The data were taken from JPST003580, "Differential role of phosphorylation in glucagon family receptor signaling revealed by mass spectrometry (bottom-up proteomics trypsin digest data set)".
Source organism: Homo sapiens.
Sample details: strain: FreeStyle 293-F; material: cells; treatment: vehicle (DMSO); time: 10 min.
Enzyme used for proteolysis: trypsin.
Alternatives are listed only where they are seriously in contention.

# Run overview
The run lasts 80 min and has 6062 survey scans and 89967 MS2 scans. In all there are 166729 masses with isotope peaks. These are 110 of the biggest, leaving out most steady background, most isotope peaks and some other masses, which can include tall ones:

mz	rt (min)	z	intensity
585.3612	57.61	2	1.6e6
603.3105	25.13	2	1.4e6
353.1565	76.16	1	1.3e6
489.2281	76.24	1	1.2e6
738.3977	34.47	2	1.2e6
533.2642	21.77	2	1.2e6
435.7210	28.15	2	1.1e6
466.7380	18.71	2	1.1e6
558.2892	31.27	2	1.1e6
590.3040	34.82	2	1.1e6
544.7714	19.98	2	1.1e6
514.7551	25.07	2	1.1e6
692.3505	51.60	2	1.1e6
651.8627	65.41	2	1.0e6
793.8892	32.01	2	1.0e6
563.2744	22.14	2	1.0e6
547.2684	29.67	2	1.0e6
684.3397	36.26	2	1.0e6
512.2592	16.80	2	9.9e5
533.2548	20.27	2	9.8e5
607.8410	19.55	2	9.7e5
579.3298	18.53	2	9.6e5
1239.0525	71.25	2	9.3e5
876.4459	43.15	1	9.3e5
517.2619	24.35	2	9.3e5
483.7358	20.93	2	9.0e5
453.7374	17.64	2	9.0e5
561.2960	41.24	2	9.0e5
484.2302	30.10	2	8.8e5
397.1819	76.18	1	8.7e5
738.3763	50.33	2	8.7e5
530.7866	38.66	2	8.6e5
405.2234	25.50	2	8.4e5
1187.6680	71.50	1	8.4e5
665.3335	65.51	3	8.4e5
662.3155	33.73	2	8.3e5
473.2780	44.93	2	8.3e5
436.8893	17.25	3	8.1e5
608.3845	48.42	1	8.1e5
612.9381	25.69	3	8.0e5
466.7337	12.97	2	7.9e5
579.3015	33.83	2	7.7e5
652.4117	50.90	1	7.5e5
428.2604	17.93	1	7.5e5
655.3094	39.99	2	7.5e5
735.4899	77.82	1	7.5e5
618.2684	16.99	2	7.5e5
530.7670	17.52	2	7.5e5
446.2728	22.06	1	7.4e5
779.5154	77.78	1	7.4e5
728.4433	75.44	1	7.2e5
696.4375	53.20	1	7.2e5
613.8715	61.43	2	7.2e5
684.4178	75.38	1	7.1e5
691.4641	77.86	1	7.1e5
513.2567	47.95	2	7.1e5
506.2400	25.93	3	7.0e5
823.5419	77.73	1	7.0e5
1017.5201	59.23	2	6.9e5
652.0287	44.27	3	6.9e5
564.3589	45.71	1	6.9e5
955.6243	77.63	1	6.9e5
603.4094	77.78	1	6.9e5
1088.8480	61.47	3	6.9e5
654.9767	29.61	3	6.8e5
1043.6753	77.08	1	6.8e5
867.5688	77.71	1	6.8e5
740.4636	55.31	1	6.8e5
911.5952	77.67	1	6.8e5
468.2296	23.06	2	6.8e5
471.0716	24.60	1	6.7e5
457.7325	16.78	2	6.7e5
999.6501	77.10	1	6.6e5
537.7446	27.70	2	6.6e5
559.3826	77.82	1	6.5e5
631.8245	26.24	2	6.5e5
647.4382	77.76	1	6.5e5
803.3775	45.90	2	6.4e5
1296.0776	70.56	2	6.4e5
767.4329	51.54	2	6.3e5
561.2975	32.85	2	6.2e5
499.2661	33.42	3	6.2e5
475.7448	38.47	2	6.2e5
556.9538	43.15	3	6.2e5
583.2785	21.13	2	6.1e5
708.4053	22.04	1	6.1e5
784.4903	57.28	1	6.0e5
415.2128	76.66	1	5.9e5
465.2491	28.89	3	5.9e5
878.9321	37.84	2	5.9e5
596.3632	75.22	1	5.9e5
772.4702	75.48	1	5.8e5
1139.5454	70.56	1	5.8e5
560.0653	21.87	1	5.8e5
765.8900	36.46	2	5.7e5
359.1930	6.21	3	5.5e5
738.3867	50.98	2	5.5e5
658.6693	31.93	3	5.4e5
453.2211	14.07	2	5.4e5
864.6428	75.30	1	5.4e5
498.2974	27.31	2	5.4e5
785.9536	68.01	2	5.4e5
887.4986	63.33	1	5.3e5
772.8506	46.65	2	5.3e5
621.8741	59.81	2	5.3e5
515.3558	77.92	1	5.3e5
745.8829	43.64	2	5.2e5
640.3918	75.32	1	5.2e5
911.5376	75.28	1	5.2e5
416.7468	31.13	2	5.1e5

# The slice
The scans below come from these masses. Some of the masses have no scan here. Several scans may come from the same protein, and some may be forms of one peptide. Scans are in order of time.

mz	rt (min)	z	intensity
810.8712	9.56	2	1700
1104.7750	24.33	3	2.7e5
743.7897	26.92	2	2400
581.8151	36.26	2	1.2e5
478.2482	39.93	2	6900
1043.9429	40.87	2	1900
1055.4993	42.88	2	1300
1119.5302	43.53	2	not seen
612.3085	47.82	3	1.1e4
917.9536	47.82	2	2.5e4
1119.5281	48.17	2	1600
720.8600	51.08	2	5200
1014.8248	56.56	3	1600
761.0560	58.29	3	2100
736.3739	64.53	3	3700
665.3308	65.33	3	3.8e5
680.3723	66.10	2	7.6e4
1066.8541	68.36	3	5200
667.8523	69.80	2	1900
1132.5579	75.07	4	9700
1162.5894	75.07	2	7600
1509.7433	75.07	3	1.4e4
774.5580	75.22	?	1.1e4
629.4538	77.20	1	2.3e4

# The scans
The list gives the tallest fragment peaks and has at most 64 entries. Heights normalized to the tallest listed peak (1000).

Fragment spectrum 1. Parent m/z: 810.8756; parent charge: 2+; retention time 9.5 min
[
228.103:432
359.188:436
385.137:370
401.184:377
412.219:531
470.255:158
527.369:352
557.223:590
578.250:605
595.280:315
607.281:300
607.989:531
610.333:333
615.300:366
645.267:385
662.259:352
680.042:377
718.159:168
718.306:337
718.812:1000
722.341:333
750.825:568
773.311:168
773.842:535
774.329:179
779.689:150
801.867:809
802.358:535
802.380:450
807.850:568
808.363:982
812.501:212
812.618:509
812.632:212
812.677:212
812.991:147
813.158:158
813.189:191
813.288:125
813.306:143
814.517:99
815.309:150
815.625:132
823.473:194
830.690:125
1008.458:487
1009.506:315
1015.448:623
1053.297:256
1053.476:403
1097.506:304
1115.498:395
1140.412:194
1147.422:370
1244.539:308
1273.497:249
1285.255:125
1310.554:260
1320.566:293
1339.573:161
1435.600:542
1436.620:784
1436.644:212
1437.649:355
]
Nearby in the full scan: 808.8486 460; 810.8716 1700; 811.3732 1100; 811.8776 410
Plausible peptides: {"[Carbamidomethyl]-KPENSAESNTEETK": "75%", "K[Carbamidomethyl]PENSAESNTEETK": "15%"}
Source protein: Protein SAAL1 (SAAL1, Q96ER3)
Fragment ions (top candidate):
* 359.188 = y3-H2O
* 412.219 = b3
* 595.280 = b5-H2O
* 607.281 = y5
* 718.306 = y13^2
* 801.867 = prec-H2O^2
* 802.358 = prec-NH3^2
* 808.363 = y7
* 1008.458 = y9
* 1097.506 = b10-H2O
* 1115.498 = b10
* 1244.539 = b11
* 1320.566 = y12-H2O
* 1435.600 = y13

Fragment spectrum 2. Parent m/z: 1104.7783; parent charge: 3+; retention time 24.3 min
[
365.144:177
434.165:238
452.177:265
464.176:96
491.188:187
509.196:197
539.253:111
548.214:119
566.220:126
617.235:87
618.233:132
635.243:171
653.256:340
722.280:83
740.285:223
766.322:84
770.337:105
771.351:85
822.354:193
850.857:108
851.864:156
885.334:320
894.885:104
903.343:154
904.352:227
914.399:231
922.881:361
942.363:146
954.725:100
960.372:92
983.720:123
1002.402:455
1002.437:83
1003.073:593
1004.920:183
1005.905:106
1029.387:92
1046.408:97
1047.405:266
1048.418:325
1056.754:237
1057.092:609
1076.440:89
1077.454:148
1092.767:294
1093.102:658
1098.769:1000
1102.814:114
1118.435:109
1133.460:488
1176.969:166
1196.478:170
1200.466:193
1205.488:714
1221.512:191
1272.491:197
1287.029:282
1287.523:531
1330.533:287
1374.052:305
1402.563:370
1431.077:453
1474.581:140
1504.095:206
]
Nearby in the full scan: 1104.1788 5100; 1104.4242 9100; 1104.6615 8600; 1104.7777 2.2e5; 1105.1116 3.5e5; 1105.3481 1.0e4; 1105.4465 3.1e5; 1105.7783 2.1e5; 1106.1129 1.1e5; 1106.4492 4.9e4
Plausible peptides: {"GSYGSGGSSYGSGGGSYGSGGGGGGHGSYGSGSSSGGYR": "99%"}
Source protein: Keratin, type II cytoskeletal 1 (KRT1, P04264) (or a close relative), a common contaminant
Fragment ions:
* 365.144 = b4
* 434.165 = b5-H2O
* 452.177 = b5
* 491.188 = b6-H2O
* 509.196 = b6
* 539.253 = y5
* 548.214 = b7-H2O
* 566.220 = b7
* 635.243 = b8-H2O
* 653.256 = b8
* 722.280 = b9-H2O
* 740.285 = b9
* 770.337 = y8
* 822.354 = y19^2
* 850.857 = y20^2
* 885.334 = b10-H2O
* 903.343 = b10
* 914.399 = y10
* 922.881 = y22^2
* 942.363 = b11-H2O
* 960.372 = b11
* 1002.402 = y36^3
* 1029.387 = b12-H2O
* 1046.408 = b26^2
* 1047.405 = b12
* 1056.754 = y37^3
* 1057.092 = y37^3+i
* 1076.440 = y25^2
* 1077.454 = y11
* 1098.769 = prec-H2O^3
* 1118.435 = b28^2
* 1133.460 = y27^2
* 1176.969 = y28^2
* 1196.478 = y29-H2O^2
* 1200.466 = b15-H2O
* 1205.488 = y29^2
* 1221.512 = y13
* 1287.029 = y30^2
* 1287.523 = y30^2+i
* 1330.533 = y31^2
* 1374.052 = y32^2
* 1402.563 = y33^2
* 1431.077 = b35^2
* 1474.581 = y35^2

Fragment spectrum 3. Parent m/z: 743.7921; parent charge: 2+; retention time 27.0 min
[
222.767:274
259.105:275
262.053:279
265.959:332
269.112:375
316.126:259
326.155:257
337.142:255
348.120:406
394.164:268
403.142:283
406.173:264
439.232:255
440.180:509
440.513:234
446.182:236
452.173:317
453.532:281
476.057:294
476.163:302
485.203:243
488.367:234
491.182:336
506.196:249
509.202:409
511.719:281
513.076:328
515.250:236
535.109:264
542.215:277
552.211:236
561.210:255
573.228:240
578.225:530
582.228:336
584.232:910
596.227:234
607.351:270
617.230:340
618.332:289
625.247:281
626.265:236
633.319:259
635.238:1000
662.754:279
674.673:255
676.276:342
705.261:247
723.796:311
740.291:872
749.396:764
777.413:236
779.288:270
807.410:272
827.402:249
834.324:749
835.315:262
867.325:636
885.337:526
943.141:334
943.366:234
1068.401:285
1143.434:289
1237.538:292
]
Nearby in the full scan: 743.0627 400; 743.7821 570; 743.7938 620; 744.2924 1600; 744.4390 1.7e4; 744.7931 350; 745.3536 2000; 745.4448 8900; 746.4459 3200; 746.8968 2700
Against scan 2, this peptide measures about 1825.74 Da lighter. Recurring here: that scan's b5, b6 and b9.
Plausible peptides: {"GSYGSGGSSYGSGGGSY": "90%"}
Source protein: Keratin, type II cytoskeletal 1 (KRT1, P04264) (or a close relative), a common contaminant
Fragment ions:
* 259.105 = GSGG internal
* 269.112 = y2
* 440.180 = y5
* 452.173 = b5
* 491.182 = b6-H2O
* 509.202 = b6
* 584.232 = y7
* 635.238 = b8-H2O
* 740.291 = b9
* 834.324 = y9
* 885.337 = b10-H2O
* 1143.434 = b14-H2O

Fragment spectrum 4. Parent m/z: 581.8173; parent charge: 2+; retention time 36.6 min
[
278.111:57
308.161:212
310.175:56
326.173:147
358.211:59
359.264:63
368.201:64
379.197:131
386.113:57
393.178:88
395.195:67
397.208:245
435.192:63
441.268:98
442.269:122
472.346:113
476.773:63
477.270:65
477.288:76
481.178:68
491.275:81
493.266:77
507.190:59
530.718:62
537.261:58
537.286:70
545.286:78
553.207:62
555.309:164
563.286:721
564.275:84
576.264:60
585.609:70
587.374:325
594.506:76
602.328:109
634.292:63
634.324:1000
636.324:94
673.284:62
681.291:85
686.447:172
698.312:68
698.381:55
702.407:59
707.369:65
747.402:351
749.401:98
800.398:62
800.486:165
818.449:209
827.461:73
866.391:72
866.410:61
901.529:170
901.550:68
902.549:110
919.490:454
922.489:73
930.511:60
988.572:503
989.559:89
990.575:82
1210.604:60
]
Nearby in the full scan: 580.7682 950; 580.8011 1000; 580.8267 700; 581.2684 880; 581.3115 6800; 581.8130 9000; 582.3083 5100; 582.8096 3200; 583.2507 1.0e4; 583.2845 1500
Plausible peptides: {"SSSTNVDLLVK": "99%"}
Source protein: Protein SAAL1 (SAAL1, Q96ER3)
Fragment ions:
* 359.264 = y3
* 441.268 = VDLL internal
* 442.269 = y8-H2O^2
* 472.346 = y4
* 576.264 = b6
* 587.374 = y5
* 673.284 = b7-H2O
* 686.447 = y6
* 800.486 = y7
* 901.529 = y8
* 988.572 = y9
Looks chimeric with: EITALAPSTMK/2 at m/z 581.31, with y5 563.286, y6 634.324, y7 747.402, y9 919.490

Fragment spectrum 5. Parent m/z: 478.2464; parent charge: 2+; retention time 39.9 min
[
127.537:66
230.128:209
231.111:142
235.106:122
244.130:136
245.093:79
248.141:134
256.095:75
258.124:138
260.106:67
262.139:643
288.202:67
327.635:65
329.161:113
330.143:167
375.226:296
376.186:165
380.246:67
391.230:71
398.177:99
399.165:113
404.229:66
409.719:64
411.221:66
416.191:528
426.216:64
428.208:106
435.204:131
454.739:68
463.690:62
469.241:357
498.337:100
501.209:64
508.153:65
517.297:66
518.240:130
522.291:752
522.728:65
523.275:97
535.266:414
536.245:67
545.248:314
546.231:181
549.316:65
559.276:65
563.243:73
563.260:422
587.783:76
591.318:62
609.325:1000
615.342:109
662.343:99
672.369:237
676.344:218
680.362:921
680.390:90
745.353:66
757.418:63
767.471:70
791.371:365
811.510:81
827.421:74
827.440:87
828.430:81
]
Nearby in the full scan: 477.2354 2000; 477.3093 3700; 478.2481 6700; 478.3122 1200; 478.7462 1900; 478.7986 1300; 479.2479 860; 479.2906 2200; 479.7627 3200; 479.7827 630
Plausible peptides: {"QFASFIDK": "99%"}
Source protein: Keratin, type II cytoskeletal 1 (KRT1, P04264) (or a close relative), a common contaminant
Fragment ions:
* 235.106 = SF internal
* 244.130 = y2-H2O
* 248.141 = a2
* 258.124 = b2-H2O
* 262.139 = y2
* 329.161 = b3-H2O
* 330.143 = b3-NH3
* 375.226 = y3
* 376.186 = FID internal
* 416.191 = b4-H2O
* 469.241 = prec-H2O^2
* 522.291 = y4
* 563.260 = b5-H2O
* 591.318 = y5-H2O
* 609.325 = y5
* 662.343 = y6-H2O
* 676.344 = b6-H2O
* 680.362 = y6
* 791.371 = b7-H2O
* 827.421 = y7

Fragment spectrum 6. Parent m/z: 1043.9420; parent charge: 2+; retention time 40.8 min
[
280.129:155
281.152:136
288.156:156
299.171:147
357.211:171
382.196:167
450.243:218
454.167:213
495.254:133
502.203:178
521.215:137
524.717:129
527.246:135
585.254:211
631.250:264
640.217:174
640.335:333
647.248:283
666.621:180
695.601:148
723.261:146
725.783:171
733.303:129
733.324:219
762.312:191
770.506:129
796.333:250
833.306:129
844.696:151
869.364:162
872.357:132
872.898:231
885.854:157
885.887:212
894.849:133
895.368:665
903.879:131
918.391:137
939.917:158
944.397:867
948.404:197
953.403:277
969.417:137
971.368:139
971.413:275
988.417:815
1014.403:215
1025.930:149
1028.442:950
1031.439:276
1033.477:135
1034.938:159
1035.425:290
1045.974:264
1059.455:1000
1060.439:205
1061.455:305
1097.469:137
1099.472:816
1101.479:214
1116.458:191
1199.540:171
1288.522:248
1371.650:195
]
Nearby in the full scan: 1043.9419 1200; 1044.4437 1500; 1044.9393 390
Plausible peptides: {"DKEEEEEVAGGDC[Carbamidomethyl]IGSTVY": "80%", "something unlisted": "20%"}
Source protein: Protein SAAL1 (SAAL1, Q96ER3), if the peptide is right
Fragment ions:
* 281.152 = y2
* 288.156 = STV internal
* 382.196 = y3
* 521.215 = b9-H2O^2
* 631.250 = b5
* 894.849 = b17-H2O^2
* 895.368 = b17-NH3^2
* 903.879 = b17^2
* 944.397 = b18-H2O^2
* 953.403 = b18^2
* 971.368 = b8-NH3
* 971.413 = y9
* 988.417 = b8
* 1028.442 = y10
* 1034.938 = prec-H2O^2
* 1035.425 = prec-NH3^2
* 1059.455 = b9
* 1099.472 = y11
* 1116.458 = b10
* 1288.522 = b12

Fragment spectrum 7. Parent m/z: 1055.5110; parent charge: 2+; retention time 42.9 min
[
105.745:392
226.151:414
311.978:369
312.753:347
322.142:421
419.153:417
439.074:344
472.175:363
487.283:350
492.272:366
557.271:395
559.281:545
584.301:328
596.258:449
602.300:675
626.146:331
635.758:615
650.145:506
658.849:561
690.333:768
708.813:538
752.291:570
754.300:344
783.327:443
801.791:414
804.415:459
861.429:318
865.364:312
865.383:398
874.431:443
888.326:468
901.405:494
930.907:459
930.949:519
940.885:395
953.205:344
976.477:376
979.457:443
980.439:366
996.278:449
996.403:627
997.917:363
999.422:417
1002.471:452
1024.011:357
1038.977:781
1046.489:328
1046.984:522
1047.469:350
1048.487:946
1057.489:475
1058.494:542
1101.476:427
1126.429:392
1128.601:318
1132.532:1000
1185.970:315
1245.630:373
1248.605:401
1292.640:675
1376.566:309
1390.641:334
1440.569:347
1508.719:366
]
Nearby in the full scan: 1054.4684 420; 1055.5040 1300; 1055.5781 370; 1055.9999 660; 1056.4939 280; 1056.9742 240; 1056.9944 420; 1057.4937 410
Plausible peptides: no reliable match

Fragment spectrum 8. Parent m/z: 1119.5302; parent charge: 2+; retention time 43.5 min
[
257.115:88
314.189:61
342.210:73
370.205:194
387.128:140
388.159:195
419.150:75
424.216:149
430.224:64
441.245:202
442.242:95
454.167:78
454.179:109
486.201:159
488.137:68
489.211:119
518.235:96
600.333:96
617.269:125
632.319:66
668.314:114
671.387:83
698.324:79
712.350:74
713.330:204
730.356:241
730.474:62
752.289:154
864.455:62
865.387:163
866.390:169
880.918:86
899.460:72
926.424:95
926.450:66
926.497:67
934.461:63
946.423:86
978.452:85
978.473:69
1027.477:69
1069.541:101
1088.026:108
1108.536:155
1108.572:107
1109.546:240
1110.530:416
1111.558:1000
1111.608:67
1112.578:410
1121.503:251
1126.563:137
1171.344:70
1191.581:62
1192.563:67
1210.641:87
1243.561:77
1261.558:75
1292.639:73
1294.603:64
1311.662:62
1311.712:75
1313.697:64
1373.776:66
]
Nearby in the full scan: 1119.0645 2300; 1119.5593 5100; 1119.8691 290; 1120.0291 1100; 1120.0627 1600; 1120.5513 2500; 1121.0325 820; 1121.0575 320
Plausible peptides: {"QMQTQISETNVILSM[Oxidation]DNNR": "99%"}
Source protein: Keratin, type II cytoskeletal 1 (KRT1, P04264) (or a close relative), a common contaminant
Fragment ions:
* 388.159 = b3
* 489.211 = b4
* 518.235 = y4
* 617.269 = b5
* 712.350 = b6-H2O
* 713.330 = b6-NH3
* 730.356 = b6
* 752.289 = y6
* 865.387 = y7
* 866.390 = y7+i
* 946.423 = b8
* 978.473 = y8
* 1110.530 = prec-H2O^2
* 1191.581 = y10
* 1243.561 = b11-NH3
* 1292.639 = y11

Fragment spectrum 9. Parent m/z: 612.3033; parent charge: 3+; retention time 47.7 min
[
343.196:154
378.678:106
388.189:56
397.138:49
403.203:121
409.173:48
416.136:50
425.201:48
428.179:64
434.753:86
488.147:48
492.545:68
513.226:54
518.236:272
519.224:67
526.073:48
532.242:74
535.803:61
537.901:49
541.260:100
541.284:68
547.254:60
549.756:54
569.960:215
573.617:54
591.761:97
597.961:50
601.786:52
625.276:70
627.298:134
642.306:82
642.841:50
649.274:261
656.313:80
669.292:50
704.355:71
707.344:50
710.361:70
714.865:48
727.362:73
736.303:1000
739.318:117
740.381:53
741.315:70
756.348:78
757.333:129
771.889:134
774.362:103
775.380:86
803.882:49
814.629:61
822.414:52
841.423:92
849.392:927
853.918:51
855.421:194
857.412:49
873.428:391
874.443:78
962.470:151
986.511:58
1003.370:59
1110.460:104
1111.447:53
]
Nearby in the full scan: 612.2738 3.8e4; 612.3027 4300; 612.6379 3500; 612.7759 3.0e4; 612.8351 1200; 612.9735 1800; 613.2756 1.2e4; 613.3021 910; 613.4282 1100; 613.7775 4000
Plausible peptides: {"TQISETNVILSMDNNR": "99%"}
Source protein: Keratin, type II cytoskeletal 1 (KRT1, P04264) (or a close relative), a common contaminant
Fragment ions:
* 343.196 = b3
* 403.203 = y3
* 425.201 = y7^2
* 518.236 = y4
* 541.260 = b5-H2O
* 642.306 = b6-H2O
* 649.274 = y5
* 736.303 = y6
* 756.348 = b7-H2O
* 757.333 = b7-NH3
* 774.362 = b7
* 849.392 = y7
* 855.421 = b8-H2O
* 873.428 = b8
* 962.470 = y8
* 986.511 = b9

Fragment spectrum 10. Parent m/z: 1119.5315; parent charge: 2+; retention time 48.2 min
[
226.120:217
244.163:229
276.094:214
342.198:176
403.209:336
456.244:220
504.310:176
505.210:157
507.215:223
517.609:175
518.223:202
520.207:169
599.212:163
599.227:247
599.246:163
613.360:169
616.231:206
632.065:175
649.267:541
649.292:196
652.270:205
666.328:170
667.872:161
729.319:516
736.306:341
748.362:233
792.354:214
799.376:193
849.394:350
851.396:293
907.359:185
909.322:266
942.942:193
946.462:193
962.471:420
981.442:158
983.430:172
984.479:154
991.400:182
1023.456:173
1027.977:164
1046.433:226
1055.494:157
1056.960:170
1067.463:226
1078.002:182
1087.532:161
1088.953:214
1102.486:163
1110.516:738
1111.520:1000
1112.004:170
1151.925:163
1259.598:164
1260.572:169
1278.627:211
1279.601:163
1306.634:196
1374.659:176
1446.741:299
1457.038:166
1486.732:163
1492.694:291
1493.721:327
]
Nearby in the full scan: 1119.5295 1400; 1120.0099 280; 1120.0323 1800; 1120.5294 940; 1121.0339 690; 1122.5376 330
Compared with scan 9, the neutral mass is about 403.16 Da heavier. Shared peaks include scan 9's y3, y4, y5, y6, y7 and y8.
Plausible peptides: {"QM[Oxidation]QTQISETNVILSMDNNR": "99%"}
Source protein: Keratin, type II cytoskeletal 1 (KRT1, P04264) (or a close relative), a common contaminant
Fragment ions:
* 403.209 = y3
* 505.210 = b4
* 518.223 = y4
* 616.231 = b5-NH3
* 649.267 = y5
* 729.319 = b6-NH3
* 736.306 = y6
* 849.394 = y7
* 962.471 = y8
* 1046.433 = b9-NH3
* 1055.494 = y18^2
* 1087.532 = prec-CH4SO^2
* 1110.516 = prec-H2O^2
* 1259.598 = y11-NH3
* 1492.694 = y13

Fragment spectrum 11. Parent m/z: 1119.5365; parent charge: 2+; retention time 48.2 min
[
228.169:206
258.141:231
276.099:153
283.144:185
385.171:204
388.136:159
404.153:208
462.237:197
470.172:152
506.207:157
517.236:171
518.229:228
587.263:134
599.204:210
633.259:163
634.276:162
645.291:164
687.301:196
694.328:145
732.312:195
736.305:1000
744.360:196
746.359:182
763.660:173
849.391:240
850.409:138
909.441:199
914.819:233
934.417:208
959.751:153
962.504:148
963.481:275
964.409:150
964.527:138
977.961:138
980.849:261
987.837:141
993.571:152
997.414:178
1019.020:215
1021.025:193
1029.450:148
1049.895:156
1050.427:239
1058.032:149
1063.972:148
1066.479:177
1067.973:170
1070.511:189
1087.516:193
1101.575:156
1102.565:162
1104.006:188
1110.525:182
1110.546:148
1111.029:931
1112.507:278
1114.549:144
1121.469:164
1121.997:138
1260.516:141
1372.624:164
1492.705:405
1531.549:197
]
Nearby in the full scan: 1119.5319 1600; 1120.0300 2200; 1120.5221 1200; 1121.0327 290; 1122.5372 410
Plausible peptides: {"QM[Oxidation]QTQISETNVILSMDNNR": "25%", "something unlisted": "75%"}
Source protein: Keratin, type II cytoskeletal 1 (KRT1, P04264) (or a close relative), a common contaminant, if the peptide is right
Fragment ions:
* 276.099 = b2
* 404.153 = b3
* 518.229 = y4
* 633.259 = b5
* 694.328 = y12-H2O^2
* 736.305 = y6
* 746.359 = b6
* 849.391 = y7
* 909.441 = y16-NH3^2
* 1110.525 = prec-H2O^2
* 1111.029 = prec-NH3^2
* 1372.624 = b12-NH3
* 1492.705 = y13

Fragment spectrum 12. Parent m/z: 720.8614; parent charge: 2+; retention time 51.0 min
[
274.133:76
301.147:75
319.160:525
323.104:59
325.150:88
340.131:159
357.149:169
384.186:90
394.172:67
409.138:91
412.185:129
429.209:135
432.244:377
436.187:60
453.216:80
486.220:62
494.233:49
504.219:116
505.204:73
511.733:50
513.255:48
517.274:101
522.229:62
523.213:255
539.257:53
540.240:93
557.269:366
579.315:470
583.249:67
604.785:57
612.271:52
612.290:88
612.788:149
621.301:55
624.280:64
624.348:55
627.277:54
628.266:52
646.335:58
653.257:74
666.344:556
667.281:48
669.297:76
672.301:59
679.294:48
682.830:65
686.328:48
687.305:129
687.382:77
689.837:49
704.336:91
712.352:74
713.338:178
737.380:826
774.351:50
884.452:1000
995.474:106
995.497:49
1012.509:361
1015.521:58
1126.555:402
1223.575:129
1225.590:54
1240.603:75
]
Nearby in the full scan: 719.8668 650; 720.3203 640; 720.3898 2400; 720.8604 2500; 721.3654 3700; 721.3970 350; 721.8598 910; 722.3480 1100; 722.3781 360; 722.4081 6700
Plausible peptides: {"SLNNQFASFID[Carbamidomethyl]K": "70%", "something unlisted": "30%"}
Source protein: Keratin, type II cytoskeletal 1 (KRT1, P04264) (or a close relative), a common contaminant, if the peptide is right
Fragment ions:
* 301.147 = y2-H2O
* 319.160 = y2
* 357.149 = NNQ internal
* 412.185 = b4-NH3
* 429.209 = b4
* 432.244 = y3
* 453.216 = FASF internal
* 504.219 = NNQF internal
* 539.257 = b5-H2O
* 540.240 = b5-NH3
* 557.269 = b5
* 579.315 = y4
* 612.290 = y10-NH3^2
* 666.344 = y5
* 686.328 = b6-H2O
* 687.305 = b6-NH3
* 704.336 = b6
* 712.352 = prec-NH3^2
* 737.380 = y6
* 884.452 = y7
* 995.474 = y8-NH3
* 1012.509 = y8
* 1126.555 = y9
* 1223.575 = y10-NH3
* 1240.603 = y10

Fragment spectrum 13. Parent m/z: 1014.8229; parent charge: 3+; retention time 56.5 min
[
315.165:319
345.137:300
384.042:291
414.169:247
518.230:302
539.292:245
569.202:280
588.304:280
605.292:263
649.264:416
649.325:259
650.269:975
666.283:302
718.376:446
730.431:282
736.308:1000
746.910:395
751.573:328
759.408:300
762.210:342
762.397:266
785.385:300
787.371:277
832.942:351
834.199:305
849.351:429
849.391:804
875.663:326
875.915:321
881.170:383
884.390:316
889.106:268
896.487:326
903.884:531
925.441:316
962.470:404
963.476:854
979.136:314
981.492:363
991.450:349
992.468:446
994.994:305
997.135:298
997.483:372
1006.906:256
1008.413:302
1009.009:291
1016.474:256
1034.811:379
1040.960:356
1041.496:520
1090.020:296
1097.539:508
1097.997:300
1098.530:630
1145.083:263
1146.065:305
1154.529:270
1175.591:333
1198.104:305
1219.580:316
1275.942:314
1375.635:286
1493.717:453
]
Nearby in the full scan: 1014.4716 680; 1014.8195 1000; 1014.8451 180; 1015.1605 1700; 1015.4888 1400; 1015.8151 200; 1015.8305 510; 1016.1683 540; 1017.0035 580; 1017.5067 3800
Relative to scan 10, the neutral mass is about 804.40 Da heavier. Shared peaks include scan 10's y4, y5, y6, y7 and y8.
Plausible peptides: {"LYQAELSQM[Oxidation]QTQISETNVILSMDNNR": "90%"}
Source protein: Keratin, type II cytoskeletal 1 (KRT1, P04264) (or a close relative), a common contaminant
Fragment ions:
* 315.165 = TNV internal
* 518.230 = y4
* 588.304 = y10^2
* 605.292 = b5
* 649.264 = y5
* 718.376 = b6
* 736.308 = y6
* 849.391 = y7
* 962.470 = y8
* 1154.529 = y20-NH3^2
* 1175.591 = y10
* 1219.580 = y21^2

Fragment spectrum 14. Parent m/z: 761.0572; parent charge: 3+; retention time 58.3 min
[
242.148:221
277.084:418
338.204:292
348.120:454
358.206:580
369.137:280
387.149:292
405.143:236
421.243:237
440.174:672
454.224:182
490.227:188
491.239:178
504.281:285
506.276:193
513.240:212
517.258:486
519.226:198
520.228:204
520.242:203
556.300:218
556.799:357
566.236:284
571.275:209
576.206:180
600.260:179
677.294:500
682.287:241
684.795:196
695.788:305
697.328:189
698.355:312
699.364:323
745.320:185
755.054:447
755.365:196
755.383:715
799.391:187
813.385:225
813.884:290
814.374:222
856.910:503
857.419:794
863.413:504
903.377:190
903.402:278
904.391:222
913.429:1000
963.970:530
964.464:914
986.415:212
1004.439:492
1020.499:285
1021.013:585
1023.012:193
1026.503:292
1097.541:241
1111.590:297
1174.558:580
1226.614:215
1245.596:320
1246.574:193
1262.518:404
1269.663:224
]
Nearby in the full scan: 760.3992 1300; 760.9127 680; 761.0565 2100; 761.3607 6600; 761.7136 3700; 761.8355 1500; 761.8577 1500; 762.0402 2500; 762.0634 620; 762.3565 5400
Plausible peptides: {"QLLTTVDDGIQAIVHC[Carbamidomethyl]PDTGK": "90%"}
Source protein: Protein SAAL1 (SAAL1, Q96ER3)
Fragment ions:
* 242.148 = b2
* 338.204 = b3-NH3
* 387.149 = VDDG internal
* 517.258 = y5
* 677.294 = y6
* 698.355 = y13^2
* 755.054 = prec-H2O^3
* 755.383 = prec-NH3^3
* 813.385 = y15^2
* 813.884 = y15^2+i
* 913.429 = y8
* 963.970 = y18^2
* 964.464 = y18^2+i
* 1020.499 = y19^2
* 1026.503 = y9
* 1097.541 = y10

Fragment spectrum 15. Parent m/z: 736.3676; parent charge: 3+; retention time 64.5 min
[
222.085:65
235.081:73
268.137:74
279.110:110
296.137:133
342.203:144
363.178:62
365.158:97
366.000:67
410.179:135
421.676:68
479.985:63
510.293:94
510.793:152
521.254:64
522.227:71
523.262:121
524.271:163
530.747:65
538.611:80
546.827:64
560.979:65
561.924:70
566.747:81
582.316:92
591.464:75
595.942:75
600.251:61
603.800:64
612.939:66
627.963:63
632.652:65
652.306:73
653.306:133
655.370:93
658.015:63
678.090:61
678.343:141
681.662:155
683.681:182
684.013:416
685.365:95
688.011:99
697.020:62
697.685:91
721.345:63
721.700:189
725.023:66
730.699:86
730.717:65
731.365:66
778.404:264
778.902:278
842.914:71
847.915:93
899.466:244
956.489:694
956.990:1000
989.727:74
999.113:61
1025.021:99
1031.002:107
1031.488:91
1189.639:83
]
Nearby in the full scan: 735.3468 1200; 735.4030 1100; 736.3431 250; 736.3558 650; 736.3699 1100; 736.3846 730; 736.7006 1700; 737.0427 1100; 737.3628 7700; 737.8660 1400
Plausible peptides: {"[Carbamidomethyl]-THNLEPYFESFINNLRR": "25%", "TH[Carbamidomethyl]NLEPYFESFINNLRR": "10%", "something unlisted": "65%"}
Source protein: Keratin, type II cytoskeletal 1 (KRT1, P04264) (or a close relative), a common contaminant, if the peptide is right
Fragment ions (top candidate):
* 268.137 = a2
* 296.137 = b2
* 410.179 = b3
* 510.293 = y8^2
* 523.262 = b4
* 652.306 = b5
* 655.370 = y5-NH3
* 683.681 = y16^3
* 684.013 = y16^3+i
* 730.699 = prec-NH3^3
* 778.404 = y12^2
* 778.902 = y12^2+i
* 899.466 = y14^2
* 956.489 = y15^2
* 956.990 = y15^2+i
* 1025.021 = y16^2

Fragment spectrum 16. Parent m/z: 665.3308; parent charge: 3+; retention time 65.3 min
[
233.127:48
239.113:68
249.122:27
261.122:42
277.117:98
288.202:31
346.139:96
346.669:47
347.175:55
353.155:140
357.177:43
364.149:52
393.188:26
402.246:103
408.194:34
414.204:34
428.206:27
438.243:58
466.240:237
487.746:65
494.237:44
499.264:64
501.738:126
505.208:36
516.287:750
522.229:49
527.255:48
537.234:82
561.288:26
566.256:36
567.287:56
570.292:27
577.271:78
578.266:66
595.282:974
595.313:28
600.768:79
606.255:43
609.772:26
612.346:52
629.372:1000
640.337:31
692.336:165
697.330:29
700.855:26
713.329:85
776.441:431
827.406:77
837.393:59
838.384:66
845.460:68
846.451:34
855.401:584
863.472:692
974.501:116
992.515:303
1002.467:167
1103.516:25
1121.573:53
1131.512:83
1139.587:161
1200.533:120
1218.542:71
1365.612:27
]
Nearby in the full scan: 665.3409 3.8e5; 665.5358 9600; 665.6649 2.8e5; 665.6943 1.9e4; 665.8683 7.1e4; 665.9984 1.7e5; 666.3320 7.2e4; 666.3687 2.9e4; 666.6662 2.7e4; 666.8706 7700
Plausible peptides: {"THNLEPYFESFINNLR": "99%"}
Source protein: Keratin, type II cytoskeletal 1 (KRT1, P04264) (or a close relative), a common contaminant
Fragment ions:
* 233.127 = PY-CO internal
* 239.113 = b2
* 249.122 = FE-CO internal
* 261.122 = PY internal
* 277.117 = FE internal
* 288.202 = y2
* 346.139 = FES-H2O internal
* 346.669 = b6^2
* 353.155 = b3
* 357.177 = NLE internal
* 364.149 = FES internal
* 402.246 = y3
* 408.194 = PYF internal
* 428.206 = b7^2
* 438.243 = a4
* 466.240 = b4
* 494.237 = HNLE internal
* 499.264 = y4-NH3
* 501.738 = b8^2
* 516.287 = y4
* 537.234 = EPYF internal
* 561.288 = y9-H2O^2
* 566.256 = b9^2
* 567.287 = a5
* 570.292 = y9^2
* 577.271 = b5-H2O
* 595.282 = b5
* 600.768 = b10-H2O^2
* 609.772 = b10^2
* 612.346 = y5-NH3
* 629.372 = y5
* 692.336 = b6
* 776.441 = y6
* 827.406 = a7
* 837.393 = b7-H2O
* 845.460 = y7-H2O
* 846.451 = y7-NH3
* 855.401 = b7
* 863.472 = y7
* 974.501 = y8-H2O
* 992.515 = y8
* 1002.467 = b8
* 1103.516 = a9
* 1121.573 = y9-H2O
* 1131.512 = b9
* 1139.587 = y9
* 1200.533 = b10-H2O
* 1218.542 = b10
* 1365.612 = b11

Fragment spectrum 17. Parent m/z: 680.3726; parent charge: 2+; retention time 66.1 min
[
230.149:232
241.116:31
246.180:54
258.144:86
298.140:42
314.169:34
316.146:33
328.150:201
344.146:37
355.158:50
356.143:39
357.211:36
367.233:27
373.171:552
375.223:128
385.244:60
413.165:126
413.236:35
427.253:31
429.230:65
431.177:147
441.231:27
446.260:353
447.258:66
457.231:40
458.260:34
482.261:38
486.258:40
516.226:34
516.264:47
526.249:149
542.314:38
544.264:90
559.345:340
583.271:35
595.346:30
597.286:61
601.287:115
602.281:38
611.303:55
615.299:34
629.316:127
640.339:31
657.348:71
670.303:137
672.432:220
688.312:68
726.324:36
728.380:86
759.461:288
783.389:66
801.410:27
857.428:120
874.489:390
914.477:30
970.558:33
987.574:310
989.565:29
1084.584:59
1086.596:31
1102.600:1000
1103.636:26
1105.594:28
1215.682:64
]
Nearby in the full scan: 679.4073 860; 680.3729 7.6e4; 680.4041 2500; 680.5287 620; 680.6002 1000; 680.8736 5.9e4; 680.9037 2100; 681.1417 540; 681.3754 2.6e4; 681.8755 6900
Plausible peptides: {"[Carbamidomethyl]-SLDLDSIIAEVK": "75%", "something unlisted": "25%"}
Source protein: Keratin, type II cytoskeletal 1 (KRT1, P04264) (or a close relative), a common contaminant, if the peptide is right
Fragment ions:
* 230.149 = a2
* 246.180 = y2
* 258.144 = b2
* 314.169 = IAE internal
* 344.146 = DLD internal
* 355.158 = b3-H2O
* 357.211 = y3-H2O
* 373.171 = b3
* 375.223 = y3
* 385.244 = SIIA internal
* 427.253 = IIAE internal
* 429.230 = y4-NH3
* 431.177 = DLDS internal
* 446.260 = y4
* 457.231 = LDLD internal
* 458.260 = a4
* 486.258 = b4
* 542.314 = y5-NH3
* 559.345 = y5
* 583.271 = b5-H2O
* 601.287 = b5
* 670.303 = b6-H2O
* 672.432 = y6
* 688.312 = b6
* 759.461 = y7
* 783.389 = b7-H2O
* 874.489 = y8
* 914.477 = b8
* 970.558 = y9-NH3
* 987.574 = y9
* 1084.584 = y10-H2O
* 1102.600 = y10
* 1215.682 = y11

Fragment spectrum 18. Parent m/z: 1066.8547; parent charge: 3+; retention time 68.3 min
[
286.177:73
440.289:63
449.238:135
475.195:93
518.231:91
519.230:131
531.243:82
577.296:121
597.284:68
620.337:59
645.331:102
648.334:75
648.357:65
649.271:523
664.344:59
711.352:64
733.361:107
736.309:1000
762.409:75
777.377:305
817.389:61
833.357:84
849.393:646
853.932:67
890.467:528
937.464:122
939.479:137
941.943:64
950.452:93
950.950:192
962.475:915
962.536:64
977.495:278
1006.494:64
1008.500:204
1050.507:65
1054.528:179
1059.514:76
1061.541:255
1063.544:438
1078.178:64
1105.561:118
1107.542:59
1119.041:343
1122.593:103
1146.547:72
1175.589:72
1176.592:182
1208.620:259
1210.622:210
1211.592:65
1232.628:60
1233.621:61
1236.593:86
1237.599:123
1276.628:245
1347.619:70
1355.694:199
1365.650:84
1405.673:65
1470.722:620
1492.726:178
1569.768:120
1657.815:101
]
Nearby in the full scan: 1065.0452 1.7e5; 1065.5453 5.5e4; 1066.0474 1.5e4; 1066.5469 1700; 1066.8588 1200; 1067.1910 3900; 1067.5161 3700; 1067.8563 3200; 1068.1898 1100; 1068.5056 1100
Compared with scan 9, the neutral mass is about 1363.65 Da heavier. Shared peaks include scan 9's y4, y5, y6, y7 and y8.
Plausible peptides: {"TALYQAELSQMQTQISETNVILSMDNNR": "99%"}
Source protein: Keratin, type II cytoskeletal 1 (KRT1, P04264) (or a close relative), a common contaminant
Fragment ions:
* 286.177 = b3
* 440.289 = NVIL internal
* 449.238 = b4
* 475.195 = SQMQ internal
* 518.231 = y4
* 577.296 = b5
* 620.337 = a6
* 648.334 = b6
* 649.271 = y5
* 736.309 = y6
* 777.377 = b7
* 849.393 = y7
* 890.467 = b8
* 962.475 = y8
* 977.495 = b9
* 1061.541 = y9
* 1105.561 = b10
* 1146.547 = y20-NH3^2
* 1175.589 = y10
* 1211.592 = y21^2
* 1236.593 = b11
* 1237.599 = b11+i
* 1276.628 = y11
* 1347.619 = b12-NH3
* 1405.673 = y12
* 1492.726 = y13

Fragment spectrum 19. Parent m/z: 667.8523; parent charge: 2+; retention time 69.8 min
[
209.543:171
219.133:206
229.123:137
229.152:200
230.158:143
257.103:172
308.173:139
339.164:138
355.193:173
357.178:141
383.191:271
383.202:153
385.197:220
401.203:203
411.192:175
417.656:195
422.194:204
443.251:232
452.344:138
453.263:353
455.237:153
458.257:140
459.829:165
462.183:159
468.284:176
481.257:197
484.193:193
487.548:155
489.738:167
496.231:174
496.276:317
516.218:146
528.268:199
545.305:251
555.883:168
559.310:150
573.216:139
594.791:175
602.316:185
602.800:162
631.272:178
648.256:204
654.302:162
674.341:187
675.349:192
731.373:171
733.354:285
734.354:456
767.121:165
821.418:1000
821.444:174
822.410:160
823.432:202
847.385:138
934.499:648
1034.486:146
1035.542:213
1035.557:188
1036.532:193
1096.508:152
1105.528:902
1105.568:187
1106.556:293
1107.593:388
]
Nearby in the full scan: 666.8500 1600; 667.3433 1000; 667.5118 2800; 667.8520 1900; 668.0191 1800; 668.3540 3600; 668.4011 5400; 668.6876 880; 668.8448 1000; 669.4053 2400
Plausible peptides: {"DLATLFEELQR": "99%"}
Source protein: HEAT repeat-containing protein 1 (HEATR1, Q9H583)
Fragment ions:
* 383.191 = b4-H2O
* 401.203 = b4
* 496.276 = b5-H2O
* 545.305 = y4
* 674.341 = y5
* 821.418 = y6
* 934.499 = y7
* 1035.542 = y8

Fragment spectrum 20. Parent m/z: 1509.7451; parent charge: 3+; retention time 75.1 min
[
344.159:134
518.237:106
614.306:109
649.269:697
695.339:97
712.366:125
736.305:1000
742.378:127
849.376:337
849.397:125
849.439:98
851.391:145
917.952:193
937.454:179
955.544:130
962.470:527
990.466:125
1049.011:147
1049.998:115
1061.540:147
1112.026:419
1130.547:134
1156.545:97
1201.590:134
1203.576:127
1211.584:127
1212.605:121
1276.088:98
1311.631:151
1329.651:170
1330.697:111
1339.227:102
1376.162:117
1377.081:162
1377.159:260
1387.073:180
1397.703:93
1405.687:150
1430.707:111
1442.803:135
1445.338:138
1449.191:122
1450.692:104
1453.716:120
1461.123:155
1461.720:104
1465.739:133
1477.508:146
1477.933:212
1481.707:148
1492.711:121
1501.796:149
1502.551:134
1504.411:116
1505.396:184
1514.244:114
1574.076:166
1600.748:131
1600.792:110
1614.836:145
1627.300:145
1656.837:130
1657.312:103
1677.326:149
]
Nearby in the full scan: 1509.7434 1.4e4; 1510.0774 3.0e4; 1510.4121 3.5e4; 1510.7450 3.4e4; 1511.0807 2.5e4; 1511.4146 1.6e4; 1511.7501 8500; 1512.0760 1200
Against scan 18, the neutral mass is about 1328.67 Da heavier. Shared peaks include scan 18's y5, y6, y7, y8, y9, y12, y13 and y21^2. Shifted by that mass: that scan's b3 to 1614.836 (b14 here).
Plausible peptides: {"LDNLQQEIDFLTALYQAELSQMQTQISETNVILSMDNNR": "90%"}
Source protein: Keratin, type II cytoskeletal 1 (KRT1, P04264) (or a close relative), a common contaminant
Fragment ions:
* 518.237 = y4
* 649.269 = y5
* 695.339 = b6-NH3
* 712.366 = b6
* 736.305 = y6
* 849.397 = y7
* 917.952 = y16^2
* 937.454 = b8-NH3
* 962.470 = y8
* 1061.540 = y9
* 1211.584 = y21^2
* 1276.088 = y22^2
* 1311.631 = y23^2
* 1329.651 = b11
* 1405.687 = y12
* 1430.707 = b12
* 1492.711 = y13
* 1614.836 = b14

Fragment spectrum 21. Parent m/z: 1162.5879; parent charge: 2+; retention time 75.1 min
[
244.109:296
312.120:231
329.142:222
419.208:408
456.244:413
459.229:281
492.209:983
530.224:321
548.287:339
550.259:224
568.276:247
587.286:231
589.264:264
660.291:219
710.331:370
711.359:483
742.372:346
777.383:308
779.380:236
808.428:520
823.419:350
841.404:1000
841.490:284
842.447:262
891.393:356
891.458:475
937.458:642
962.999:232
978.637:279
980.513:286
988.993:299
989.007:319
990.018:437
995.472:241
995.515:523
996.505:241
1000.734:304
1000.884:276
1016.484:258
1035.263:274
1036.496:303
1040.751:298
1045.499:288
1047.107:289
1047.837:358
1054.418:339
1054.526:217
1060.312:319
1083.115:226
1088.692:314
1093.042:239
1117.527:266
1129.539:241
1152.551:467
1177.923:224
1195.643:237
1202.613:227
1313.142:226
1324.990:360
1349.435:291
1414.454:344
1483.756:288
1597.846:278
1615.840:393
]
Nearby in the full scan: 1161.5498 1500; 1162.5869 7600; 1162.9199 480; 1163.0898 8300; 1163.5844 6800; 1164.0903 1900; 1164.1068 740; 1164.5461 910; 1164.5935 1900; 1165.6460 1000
Plausible peptides: {"LDNLQQEIDFLTALYQAELS": "90%"}
Source protein: Keratin, type II cytoskeletal 1 (KRT1, P04264) (or a close relative), a common contaminant
Fragment ions:
* 419.208 = y4
* 456.244 = b4
* 710.331 = y6
* 823.419 = y7
* 841.404 = b7
* 937.458 = b8-NH3
* 995.515 = y9
* 1483.756 = y13

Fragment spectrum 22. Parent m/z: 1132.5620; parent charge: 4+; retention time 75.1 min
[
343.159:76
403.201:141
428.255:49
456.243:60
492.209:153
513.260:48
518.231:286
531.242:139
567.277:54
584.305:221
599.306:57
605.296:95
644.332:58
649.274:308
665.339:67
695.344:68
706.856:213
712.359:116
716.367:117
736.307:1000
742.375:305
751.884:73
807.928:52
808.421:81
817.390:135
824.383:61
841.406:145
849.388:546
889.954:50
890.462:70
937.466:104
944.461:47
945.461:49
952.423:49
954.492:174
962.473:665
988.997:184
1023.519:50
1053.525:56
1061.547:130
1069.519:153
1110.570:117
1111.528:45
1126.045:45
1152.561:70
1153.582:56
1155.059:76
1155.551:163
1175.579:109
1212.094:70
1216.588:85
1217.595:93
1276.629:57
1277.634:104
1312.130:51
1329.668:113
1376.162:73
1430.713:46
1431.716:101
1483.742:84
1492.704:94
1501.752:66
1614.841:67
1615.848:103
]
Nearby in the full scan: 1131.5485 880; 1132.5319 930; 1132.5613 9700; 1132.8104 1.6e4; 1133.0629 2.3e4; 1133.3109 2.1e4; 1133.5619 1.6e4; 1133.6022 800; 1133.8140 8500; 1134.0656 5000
The same neutral mass as scan 20, at another charge and at about the same time. Shared peaks include that scan's b14, y4, y5, y6, y7, y8, y9 and y13.
Plausible peptides: {"LDNLQQEIDFLTALYQAELSQMQTQISETNVILSMDNNR": "99%"}
Source protein: Keratin, type II cytoskeletal 1 (KRT1, P04264) (or a close relative), a common contaminant
Fragment ions:
* 343.159 = b3
* 403.201 = y3
* 456.243 = b4
* 492.209 = YQAE internal
* 518.231 = y4
* 567.277 = b5-NH3
* 584.305 = b5
* 649.274 = y5
* 695.344 = b6-NH3
* 712.359 = b6
* 736.307 = y6
* 824.383 = b7-NH3
* 841.406 = b7
* 849.388 = y7
* 937.466 = b8-NH3
* 944.461 = y8-H2O
* 945.461 = y8-NH3
* 954.492 = b8
* 962.473 = y8
* 1061.547 = y9
* 1069.519 = b9
* 1111.528 = y19^2
* 1155.059 = y20^2
* 1155.551 = y20^2+i
* 1175.579 = y10
* 1216.588 = b10
* 1217.595 = b10+i
* 1276.629 = y11
* 1329.668 = b11
* 1430.713 = b12
* 1483.742 = b13-H2O
* 1492.704 = y13
* 1501.752 = b13
* 1614.841 = b14
* 1615.848 = b14+i

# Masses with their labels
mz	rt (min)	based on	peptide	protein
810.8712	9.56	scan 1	[Carbamidomethyl]-KPENSAESNTEETK (site uncertain)	SAAL1
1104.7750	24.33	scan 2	GSYGSGGSSYGSGGGSYGSGGGGGGHGSYGSGSSSGGYR	KRT1 (or a close relative), a contaminant
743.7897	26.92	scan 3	GSYGSGGSSYGSGGGSY	KRT1 (or a close relative), a contaminant
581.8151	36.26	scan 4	SSSTNVDLLVK	SAAL1
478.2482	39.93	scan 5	QFASFIDK	KRT1 (or a close relative), a contaminant
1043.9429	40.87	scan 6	DKEEEEEVAGGDC[Carbamidomethyl]IGSTVY (uncertain)	SAAL1, if the peptide is right
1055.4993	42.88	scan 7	unknown	-
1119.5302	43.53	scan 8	QMQTQISETNVILSM[Oxidation]DNNR	KRT1 (or a close relative), a contaminant
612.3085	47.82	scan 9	TQISETNVILSMDNNR	KRT1 (or a close relative), a contaminant
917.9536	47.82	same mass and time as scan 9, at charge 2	TQISETNVILSMDNNR	KRT1 (or a close relative), a contaminant
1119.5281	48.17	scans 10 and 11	QM[Oxidation]QTQISETNVILSMDNNR	KRT1 (or a close relative), a contaminant
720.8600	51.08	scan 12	SLNNQFASFID[Carbamidomethyl]K (uncertain)	KRT1 (or a close relative), a contaminant, if the peptide is right
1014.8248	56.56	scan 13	LYQAELSQM[Oxidation]QTQISETNVILSMDNNR	KRT1 (or a close relative), a contaminant
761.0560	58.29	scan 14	QLLTTVDDGIQAIVHC[Carbamidomethyl]PDTGK	SAAL1
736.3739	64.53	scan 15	[Carbamidomethyl]-THNLEPYFESFINNLRR (only a guess)	KRT1 (or a close relative), a contaminant, if the peptide is right
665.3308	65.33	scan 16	THNLEPYFESFINNLR	KRT1 (or a close relative), a contaminant
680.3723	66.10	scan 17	[Carbamidomethyl]-SLDLDSIIAEVK (uncertain)	KRT1 (or a close relative), a contaminant, if the peptide is right
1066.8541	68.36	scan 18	TALYQAELSQMQTQISETNVILSMDNNR	KRT1 (or a close relative), a contaminant
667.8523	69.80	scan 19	DLATLFEELQR	HEATR1
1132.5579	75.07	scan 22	LDNLQQEIDFLTALYQAELSQMQTQISETNVILSMDNNR	KRT1 (or a close relative), a contaminant
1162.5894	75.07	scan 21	LDNLQQEIDFLTALYQAELS	KRT1 (or a close relative), a contaminant
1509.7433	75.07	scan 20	LDNLQQEIDFLTALYQAELSQMQTQISETNVILSMDNNR	KRT1 (or a close relative), a contaminant
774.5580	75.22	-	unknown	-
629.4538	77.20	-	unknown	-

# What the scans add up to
- Scans 1, 4 and 14: 3 peptides of Protein SAAL1 (SAAL1, Q96ER3). These scans cover residues 192-202, 272-292 and 369-382 of its 474 residues. Scan 6 may belong here too.
- Scans 2, 3, 5, 8, 9, 10, 13, 16, 18, 20, 21 and 22: 10 peptides of Keratin, type II cytoskeletal 1 (KRT1, P04264), a common contaminant. These scans cover residues 190-197, 224-239, 305-343 and 550-588 of its 644 residues. 1 of the peptides could also come from a close relative. Scans 11, 12, 15 and 17 may belong here too.